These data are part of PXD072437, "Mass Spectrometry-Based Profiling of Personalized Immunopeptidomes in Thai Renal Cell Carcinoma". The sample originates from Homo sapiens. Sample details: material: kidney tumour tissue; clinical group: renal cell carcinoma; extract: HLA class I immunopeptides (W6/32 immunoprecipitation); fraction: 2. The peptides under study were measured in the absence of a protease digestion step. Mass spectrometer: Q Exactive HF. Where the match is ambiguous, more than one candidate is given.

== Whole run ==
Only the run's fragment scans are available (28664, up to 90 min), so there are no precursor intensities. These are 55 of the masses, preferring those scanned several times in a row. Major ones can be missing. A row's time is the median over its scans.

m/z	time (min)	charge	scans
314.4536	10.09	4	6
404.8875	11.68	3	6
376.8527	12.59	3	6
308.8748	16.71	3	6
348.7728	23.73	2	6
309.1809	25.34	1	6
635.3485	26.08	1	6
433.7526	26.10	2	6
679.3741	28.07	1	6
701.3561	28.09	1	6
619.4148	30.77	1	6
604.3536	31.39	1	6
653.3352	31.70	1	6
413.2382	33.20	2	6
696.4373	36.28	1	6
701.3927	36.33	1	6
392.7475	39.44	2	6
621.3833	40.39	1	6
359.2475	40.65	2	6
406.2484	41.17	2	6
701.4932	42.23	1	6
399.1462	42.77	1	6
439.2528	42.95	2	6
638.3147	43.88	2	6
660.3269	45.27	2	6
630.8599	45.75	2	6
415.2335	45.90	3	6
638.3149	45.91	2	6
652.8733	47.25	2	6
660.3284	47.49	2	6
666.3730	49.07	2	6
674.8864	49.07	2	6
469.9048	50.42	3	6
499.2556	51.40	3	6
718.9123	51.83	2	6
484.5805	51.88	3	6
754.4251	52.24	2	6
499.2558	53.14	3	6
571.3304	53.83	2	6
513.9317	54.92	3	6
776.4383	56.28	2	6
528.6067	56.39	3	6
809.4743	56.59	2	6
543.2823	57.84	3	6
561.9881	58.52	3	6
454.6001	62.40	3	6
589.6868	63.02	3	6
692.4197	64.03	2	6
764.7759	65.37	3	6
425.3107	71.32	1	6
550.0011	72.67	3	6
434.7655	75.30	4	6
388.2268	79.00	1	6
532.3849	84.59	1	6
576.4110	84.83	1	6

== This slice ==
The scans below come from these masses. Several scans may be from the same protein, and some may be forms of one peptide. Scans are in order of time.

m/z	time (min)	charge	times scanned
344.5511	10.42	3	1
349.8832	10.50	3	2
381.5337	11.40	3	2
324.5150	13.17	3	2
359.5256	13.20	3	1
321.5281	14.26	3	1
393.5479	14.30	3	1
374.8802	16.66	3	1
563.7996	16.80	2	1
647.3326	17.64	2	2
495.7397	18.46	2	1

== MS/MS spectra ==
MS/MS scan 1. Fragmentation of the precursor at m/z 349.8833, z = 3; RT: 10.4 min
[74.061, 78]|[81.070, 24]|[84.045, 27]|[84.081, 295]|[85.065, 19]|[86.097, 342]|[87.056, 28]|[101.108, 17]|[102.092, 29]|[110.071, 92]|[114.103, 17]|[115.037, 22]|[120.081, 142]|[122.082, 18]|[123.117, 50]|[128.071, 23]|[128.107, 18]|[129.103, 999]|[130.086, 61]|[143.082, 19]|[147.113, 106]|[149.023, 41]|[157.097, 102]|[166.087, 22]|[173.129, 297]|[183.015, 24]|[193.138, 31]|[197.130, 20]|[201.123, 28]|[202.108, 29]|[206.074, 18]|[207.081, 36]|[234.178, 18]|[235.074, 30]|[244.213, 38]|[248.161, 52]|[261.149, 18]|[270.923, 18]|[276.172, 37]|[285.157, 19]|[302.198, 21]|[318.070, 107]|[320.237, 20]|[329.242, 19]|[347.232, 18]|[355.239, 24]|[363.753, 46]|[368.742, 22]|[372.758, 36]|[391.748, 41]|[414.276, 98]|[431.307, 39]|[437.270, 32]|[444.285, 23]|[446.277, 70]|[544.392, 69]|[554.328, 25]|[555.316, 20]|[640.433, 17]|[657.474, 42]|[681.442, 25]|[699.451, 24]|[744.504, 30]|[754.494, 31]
Suggested sequence: GVM[Oxidation]SLIRKK 0.99
Protein: Chromodomain-helicase-DNA-binding protein 4 (CHD4, Q14839)
Labelled peaks:
74.061,y1^2+
84.081,immonium K-NH3
86.097,immonium L/I
101.108,immonium K
129.103,a2
130.086,y1-NH3
147.113,y1
157.097,b2
173.129,int SL-CO
201.123,int SL
207.081,int M[Oxidation]S-CO
235.074,int M[Oxidation]S
329.242,y5^2+
363.753,y6-H2O^2+
372.758,y6^2+
414.276,y3-NH3
431.307,y3
437.270,y7-H2O^2+
446.277,y7^2+
544.392,y4
657.474,y5
744.504,y6

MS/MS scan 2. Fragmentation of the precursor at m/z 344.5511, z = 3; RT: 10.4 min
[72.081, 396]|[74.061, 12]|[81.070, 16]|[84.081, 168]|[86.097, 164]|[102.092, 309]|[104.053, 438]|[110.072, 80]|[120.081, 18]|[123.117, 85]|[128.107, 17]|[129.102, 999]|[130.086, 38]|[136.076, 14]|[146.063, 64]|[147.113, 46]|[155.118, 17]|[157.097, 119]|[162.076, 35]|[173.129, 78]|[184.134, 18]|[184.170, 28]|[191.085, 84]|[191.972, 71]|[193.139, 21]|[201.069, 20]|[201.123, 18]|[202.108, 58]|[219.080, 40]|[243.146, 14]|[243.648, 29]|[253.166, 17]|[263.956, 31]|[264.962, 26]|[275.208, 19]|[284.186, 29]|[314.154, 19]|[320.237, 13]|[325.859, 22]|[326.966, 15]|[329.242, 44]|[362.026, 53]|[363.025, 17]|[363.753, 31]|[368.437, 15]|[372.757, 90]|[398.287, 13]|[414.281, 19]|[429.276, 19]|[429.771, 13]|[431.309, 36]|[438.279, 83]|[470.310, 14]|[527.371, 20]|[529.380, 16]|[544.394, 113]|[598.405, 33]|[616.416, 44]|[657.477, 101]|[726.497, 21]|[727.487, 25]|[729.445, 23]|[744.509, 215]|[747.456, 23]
Against scan 1, this peptide measures about 16.00 Da lighter. Recurring here: that scan's y1, y1^2+, y3, y4, y5, y5^2+, y6 and y6^2+. Shifted by that mass, divided by the ion's charge: scan 1's y7^2+ to 438.279.
Suggested sequence: GVMSLIRKK 0.99
Protein: Chromodomain-helicase-DNA-binding protein 4 (CHD4, Q14839)
Labelled peaks:
72.081,immonium V
74.061,y1^2+
84.081,immonium K-NH3
86.097,immonium L/I
104.053,immonium M
129.102,a2
130.086,y1-NH3
147.113,y1
157.097,b2
173.129,int SL-CO
191.085,int MS-CO
201.069,int MS-H2O
201.123,int SL
219.080,int MS
275.208,y2
329.242,y5^2+
363.753,y6-H2O^2+
372.757,y6^2+
398.287,int IRK
414.281,y3-NH3
429.276,y7-H2O^2+
431.309,y3
438.279,y7^2+
470.310,int SLIR
527.371,y4-NH3
544.394,y4
657.477,y5
726.497,y6-H2O
727.487,y6-NH3
744.509,y6

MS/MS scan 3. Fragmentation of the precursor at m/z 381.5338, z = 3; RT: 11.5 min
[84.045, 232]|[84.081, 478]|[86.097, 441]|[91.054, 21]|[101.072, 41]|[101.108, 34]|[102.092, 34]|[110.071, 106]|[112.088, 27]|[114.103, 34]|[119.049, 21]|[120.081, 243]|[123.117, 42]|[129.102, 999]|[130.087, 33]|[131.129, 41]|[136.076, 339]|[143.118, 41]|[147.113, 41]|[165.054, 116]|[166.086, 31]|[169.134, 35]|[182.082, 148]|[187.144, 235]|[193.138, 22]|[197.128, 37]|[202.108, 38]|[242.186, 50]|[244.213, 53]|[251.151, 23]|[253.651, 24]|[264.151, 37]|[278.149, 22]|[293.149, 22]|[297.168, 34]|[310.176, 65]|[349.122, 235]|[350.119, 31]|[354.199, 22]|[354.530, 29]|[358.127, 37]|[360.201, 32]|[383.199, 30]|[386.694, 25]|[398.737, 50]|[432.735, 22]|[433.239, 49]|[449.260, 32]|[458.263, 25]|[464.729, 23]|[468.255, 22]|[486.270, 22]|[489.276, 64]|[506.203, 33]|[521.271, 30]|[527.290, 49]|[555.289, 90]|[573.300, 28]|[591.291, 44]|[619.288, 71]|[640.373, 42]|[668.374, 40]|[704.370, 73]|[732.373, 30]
Suggested sequence: TLRDSM[Oxidation]LKY 0.99
Protein: HCLS1-associated protein X-1 (HAX1, O00165)
Labelled peaks:
84.081,immonium K-NH3
86.097,immonium L/I
101.108,immonium K
112.088,immonium R-NH3
136.076,immonium Y
182.082,y1
187.144,a2
197.128,b2-H2O
278.149,b5-H2O^2+
293.149,y2-NH3
310.176,y2
360.201,precursor-CH4SO^3+
432.735,y7-CH4SO^2+
464.729,y7^2+
468.255,b4-H2O
486.270,b4
489.276,y8-CH4SO^2+
506.203,int RDSM[Oxidation]
521.271,y8^2+
555.289,b5-H2O
573.300,b5

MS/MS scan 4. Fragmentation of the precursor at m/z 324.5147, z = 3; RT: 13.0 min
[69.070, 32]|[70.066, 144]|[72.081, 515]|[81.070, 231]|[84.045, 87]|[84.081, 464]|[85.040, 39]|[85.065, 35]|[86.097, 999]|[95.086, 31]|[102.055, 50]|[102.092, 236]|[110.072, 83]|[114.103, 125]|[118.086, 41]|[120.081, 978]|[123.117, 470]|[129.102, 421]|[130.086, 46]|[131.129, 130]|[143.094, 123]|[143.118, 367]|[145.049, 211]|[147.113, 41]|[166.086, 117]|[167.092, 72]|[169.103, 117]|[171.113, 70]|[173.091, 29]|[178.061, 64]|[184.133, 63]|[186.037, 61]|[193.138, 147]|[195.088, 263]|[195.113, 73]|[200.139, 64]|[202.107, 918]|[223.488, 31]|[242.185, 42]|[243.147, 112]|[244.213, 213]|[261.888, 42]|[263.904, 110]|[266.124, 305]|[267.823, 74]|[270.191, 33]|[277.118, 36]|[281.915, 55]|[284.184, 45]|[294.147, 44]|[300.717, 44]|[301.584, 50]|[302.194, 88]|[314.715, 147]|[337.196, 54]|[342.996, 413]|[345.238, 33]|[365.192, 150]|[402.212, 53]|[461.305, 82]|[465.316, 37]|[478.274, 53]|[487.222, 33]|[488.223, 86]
Suggested sequence: GHAVLKAEF 0.95
Protein: Cullin-4A (CUL4A, Q13619)
Labelled peaks:
72.081,immonium V
84.045,immonium E-H2O
84.081,immonium K-NH3
86.097,immonium L/I
102.055,immonium E
110.072,immonium H
120.081,immonium F
166.086,y1
167.092,a2
195.088,b2
266.124,b3
277.118,y2-H2O
337.196,a4
365.192,b4
478.274,b5

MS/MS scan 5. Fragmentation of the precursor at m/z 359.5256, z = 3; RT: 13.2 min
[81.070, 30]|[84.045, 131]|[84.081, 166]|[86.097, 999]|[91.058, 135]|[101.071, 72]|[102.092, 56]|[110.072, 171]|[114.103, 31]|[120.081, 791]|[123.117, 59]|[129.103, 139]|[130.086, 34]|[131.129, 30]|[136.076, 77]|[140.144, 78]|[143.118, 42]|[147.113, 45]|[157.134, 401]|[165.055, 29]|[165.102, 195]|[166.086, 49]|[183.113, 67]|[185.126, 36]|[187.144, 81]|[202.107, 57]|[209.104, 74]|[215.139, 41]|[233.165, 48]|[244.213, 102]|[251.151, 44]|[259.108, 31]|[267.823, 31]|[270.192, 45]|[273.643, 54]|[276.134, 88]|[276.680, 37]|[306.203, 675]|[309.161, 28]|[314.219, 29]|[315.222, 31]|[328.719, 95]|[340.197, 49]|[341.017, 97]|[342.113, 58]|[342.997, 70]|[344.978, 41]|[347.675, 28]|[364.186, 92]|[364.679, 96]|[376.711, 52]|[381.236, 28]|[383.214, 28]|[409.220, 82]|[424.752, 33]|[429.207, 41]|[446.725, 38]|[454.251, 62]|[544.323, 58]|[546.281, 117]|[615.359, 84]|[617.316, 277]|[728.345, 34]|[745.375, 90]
Suggested sequence: ALFQAHARY 0.99
Protein: Acyl-coenzyme A thioesterase 1 (ACOT1, Q86TX2) (or a close relative)
Labelled peaks:
84.045,immonium Q-NH3
86.097,immonium L/I
101.071,immonium Q
110.072,immonium H
120.081,immonium F
136.076,immonium Y
157.134,a2
185.126,b2
209.104,int AH
273.643,y4^2+
276.134,int FQ
309.161,y5^2+
364.679,y6-NH3^2+
409.220,y3
446.725,y7^2+
546.281,y4
617.316,y5
728.345,y6-NH3
745.375,y6

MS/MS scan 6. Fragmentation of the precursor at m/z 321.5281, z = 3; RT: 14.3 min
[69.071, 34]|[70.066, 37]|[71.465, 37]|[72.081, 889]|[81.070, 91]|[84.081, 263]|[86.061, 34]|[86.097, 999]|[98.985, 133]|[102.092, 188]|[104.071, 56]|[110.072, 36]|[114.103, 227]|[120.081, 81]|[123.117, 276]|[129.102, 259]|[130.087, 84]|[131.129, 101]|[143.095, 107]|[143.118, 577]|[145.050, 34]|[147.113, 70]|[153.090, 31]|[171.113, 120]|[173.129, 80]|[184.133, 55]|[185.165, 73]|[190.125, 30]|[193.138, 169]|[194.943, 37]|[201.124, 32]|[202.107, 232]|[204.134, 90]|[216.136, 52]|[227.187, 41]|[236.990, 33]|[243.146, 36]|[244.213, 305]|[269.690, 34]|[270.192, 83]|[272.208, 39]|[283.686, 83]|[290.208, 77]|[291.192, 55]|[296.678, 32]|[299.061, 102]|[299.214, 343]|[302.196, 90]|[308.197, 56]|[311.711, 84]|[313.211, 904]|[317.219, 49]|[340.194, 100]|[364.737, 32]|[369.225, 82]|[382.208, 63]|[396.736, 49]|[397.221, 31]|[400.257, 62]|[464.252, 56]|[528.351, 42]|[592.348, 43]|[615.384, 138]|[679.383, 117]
Suggested sequence: AVLSKM[Oxidation]LGK 0.99
Protein: Transcription factor SOX-18 (SOX18, P35713)
Labelled peaks:
72.081,immonium V
84.081,immonium K-NH3
86.097,immonium L/I
129.102,y1-H2O
130.087,y1-NH3
143.118,a2
147.113,y1
171.113,b2
204.134,y2
296.678,y5^2+
308.197,y6-CH4SO^2+
317.219,y3
340.194,y6^2+
364.737,y7-CH4SO^2+
396.736,y7^2+
400.257,y4-CH4SO
464.252,y4
528.351,y5-CH4SO
592.348,y5
615.384,y6-CH4SO
679.383,y6

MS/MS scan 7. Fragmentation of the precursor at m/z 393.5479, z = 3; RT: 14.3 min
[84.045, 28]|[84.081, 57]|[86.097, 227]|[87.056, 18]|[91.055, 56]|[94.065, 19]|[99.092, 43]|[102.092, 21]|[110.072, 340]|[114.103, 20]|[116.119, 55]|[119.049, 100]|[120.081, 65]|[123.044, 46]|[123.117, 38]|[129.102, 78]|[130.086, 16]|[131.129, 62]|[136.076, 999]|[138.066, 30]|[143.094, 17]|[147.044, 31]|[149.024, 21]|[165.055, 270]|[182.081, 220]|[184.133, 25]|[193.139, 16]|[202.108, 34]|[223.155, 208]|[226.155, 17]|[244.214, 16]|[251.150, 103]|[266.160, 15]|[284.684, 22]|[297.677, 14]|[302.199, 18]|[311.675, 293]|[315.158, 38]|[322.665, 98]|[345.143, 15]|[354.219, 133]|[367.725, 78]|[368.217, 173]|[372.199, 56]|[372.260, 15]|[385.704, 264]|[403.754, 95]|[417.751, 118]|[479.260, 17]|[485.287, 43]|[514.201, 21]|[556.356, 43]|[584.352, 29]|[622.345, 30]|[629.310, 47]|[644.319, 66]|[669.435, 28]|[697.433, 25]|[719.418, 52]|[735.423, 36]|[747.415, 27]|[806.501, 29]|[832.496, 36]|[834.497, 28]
Suggested sequence: HIQSRIVYY 0.98
Protein: 6-phosphofructo-2-kinase/fructose-2,6-bisphosphatase 3 (PFKFB3, Q16875) (or a close relative)
Labelled peaks:
84.045,immonium Q-NH3
86.097,immonium L/I
110.072,immonium H
136.076,immonium Y
182.081,y1
223.155,a2
251.150,b2
311.675,b5^2+
345.143,y2
368.217,b6^2+
372.199,int QSR
417.751,b7^2+
485.287,int IQSR
622.345,b5
735.423,b6
806.501,a7
834.497,b7

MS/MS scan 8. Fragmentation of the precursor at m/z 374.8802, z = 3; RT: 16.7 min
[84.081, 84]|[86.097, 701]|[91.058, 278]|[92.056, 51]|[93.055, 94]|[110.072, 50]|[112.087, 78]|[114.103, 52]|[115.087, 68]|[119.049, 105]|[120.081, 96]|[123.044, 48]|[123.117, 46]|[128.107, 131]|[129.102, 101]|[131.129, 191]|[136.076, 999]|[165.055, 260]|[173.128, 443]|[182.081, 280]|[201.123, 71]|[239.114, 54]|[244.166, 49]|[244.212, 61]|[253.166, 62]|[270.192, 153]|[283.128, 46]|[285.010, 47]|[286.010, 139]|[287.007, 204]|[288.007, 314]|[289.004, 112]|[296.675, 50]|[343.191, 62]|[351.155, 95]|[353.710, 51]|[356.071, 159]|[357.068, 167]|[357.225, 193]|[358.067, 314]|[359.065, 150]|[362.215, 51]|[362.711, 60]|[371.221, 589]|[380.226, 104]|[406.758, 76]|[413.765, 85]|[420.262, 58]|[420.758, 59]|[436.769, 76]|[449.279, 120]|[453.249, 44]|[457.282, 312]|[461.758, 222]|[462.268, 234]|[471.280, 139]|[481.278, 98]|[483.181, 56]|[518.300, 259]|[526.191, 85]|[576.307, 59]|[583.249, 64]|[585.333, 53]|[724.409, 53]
Suggested sequence: SLRIDRVTY 0.99
Protein: Stonin-2 (STON2, Q8WXE9)
Labelled peaks:
86.097,immonium L/I
112.087,immonium R-NH3
136.076,immonium Y
173.128,a2
182.081,y1
201.123,b2
270.192,int LR
283.128,y2
357.225,b3
362.215,b6-H2O^2+
362.711,b6-NH3^2+
371.221,b6^2+
420.758,b7^2+
453.249,y7-NH3^2+
461.758,y7^2+
471.280,b8^2+
518.300,y8^2+
585.333,b5
724.409,b6-NH3

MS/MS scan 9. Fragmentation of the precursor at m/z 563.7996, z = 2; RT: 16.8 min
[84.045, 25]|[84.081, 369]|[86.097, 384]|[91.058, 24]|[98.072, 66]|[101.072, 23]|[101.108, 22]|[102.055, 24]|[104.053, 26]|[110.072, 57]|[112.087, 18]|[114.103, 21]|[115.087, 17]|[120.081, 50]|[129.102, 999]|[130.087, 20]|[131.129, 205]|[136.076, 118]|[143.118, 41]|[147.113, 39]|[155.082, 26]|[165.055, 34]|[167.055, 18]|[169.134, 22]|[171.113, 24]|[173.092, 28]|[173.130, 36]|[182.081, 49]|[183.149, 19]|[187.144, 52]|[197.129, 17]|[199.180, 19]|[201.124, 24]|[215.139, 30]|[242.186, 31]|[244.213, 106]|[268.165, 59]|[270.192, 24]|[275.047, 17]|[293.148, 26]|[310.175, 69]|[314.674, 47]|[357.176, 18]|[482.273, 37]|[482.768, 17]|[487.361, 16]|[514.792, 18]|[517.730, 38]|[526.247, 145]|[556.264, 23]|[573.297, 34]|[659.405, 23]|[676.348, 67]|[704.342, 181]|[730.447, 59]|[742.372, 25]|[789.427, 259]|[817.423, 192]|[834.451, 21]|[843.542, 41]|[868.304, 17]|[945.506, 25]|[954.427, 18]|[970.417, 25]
Against scan 3, this peptide measures about 15.99 Da lighter. Recurring here: that scan's b5, y1 and y2.
Suggested sequence: TLRDSMLKY 0.99
Protein: HCLS1-associated protein X-1 (HAX1, O00165)
Labelled peaks:
84.081,immonium K-NH3
86.097,immonium L/I
101.108,immonium K
104.053,immonium M
112.087,immonium R-NH3
136.076,immonium Y
182.081,y1
187.144,a2
197.129,b2-H2O
215.139,b2
293.148,y2-NH3
310.175,y2
573.297,b5
676.348,a6
704.342,b6
789.427,a7
817.423,b7
945.506,b8

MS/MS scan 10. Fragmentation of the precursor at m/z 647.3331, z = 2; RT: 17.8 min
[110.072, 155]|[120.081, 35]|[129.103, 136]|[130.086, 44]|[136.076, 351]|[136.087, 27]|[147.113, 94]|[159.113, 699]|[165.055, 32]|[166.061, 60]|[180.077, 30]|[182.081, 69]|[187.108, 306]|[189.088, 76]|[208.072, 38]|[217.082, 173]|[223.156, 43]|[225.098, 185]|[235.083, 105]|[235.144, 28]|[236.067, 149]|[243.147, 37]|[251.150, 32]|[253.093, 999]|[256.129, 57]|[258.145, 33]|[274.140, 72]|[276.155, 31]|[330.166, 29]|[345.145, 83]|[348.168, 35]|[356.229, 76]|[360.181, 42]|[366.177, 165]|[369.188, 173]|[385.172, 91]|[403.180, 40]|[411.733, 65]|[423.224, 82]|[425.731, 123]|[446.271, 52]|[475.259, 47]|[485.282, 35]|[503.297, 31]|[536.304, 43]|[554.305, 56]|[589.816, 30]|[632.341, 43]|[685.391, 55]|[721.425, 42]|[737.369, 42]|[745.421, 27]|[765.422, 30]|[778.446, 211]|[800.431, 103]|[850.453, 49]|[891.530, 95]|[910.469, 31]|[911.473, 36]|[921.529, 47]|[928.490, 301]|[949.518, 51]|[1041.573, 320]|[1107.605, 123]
Against scan 7, the neutral mass is about 115.03 Da heavier. Recurring here: that scan's y1 and y2. Moved by the same mass, divided by the ion's charge: that scan's b2 to 366.177 (b3 here), b5 to 737.369 (b6 here), b5^2+ to 369.188 (b6^2+ here), b6 to 850.453 (b7 here), b6^2+ to 425.731 (b7^2+ here).
Suggested sequence: DHIQSRIVYY 0.99
Protein: 6-phosphofructo-2-kinase/fructose-2,6-bisphosphatase 3 (PFKFB3, Q16875) (or a close relative)
Labelled peaks:
110.072,immonium H
136.076,immonium Y
182.081,y1
223.156,int HI-CO
225.098,a2
235.083,b2-H2O
251.150,int HI
253.093,b2
345.145,y2
348.168,b3-H2O
360.181,b6-H2O^2+
366.177,b3
369.188,b6^2+
425.731,b7^2+
485.282,int IQSR
589.816,y9^2+
737.369,b6
800.431,y6
850.453,b7
921.529,a8
928.490,y7
949.518,b8
1041.573,y8

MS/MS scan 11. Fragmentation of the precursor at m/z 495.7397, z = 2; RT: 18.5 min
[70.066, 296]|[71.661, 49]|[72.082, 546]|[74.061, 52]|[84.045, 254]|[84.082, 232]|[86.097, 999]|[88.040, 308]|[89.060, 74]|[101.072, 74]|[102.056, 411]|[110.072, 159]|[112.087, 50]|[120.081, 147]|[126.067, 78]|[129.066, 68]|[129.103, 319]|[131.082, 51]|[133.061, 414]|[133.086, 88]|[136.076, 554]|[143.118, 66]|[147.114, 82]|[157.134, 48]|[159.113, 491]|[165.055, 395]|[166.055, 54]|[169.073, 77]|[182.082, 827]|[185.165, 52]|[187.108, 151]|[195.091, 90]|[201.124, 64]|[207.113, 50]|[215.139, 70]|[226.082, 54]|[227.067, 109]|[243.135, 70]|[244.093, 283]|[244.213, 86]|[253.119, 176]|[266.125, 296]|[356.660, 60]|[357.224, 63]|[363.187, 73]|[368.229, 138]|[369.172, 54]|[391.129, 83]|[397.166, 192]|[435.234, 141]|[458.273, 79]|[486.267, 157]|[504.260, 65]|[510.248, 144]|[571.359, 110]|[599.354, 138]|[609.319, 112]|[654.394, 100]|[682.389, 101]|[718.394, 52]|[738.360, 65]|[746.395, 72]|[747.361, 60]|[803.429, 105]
Suggested sequence: GHAMIVEAY 0.99
Protein: Trifunctional enzyme subunit beta, mitochondrial (HADHB, P55084)
Labelled peaks:
72.082,immonium V
84.045,immonium E-H2O
86.097,immonium L/I
102.056,immonium E
110.072,immonium H
136.076,immonium Y
182.082,y1
195.091,b2
253.119,y2
266.125,b3
369.172,a4
397.166,b4
510.248,b5
609.319,b6
738.360,b7

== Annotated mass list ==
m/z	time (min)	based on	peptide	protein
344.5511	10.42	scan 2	GVMSLIRKK	CHD4
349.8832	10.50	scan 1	GVM[Oxidation]SLIRKK	CHD4
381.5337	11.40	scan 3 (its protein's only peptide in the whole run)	TLRDSM[Oxidation]LKY	HAX1 (rests on one peptide)
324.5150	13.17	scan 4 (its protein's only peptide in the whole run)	GHAVLKAEF	CUL4A (rests on one peptide)
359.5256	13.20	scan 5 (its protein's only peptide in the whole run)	ALFQAHARY	ACOT1 (or a close relative) (rests on one peptide)
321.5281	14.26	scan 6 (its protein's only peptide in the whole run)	AVLSKM[Oxidation]LGK	SOX18 (rests on one peptide)
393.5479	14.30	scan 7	HIQSRIVYY	PFKFB3 (or a close relative)
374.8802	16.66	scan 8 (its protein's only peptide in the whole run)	SLRIDRVTY	STON2 (rests on one peptide)
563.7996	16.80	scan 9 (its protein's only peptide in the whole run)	TLRDSMLKY	HAX1 (rests on one peptide)
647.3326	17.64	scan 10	DHIQSRIVYY	PFKFB3 (or a close relative)
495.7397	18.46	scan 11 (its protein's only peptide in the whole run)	GHAMIVEAY	HADHB (rests on one peptide)

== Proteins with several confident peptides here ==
- Scans 7 and 10: 2 peptides of 6-phosphofructo-2-kinase/fructose-2,6-bisphosphatase 3 (PFKFB3, Q16875). These scans cover residues 229-238 of its 520 residues. Each could also come from a close relative.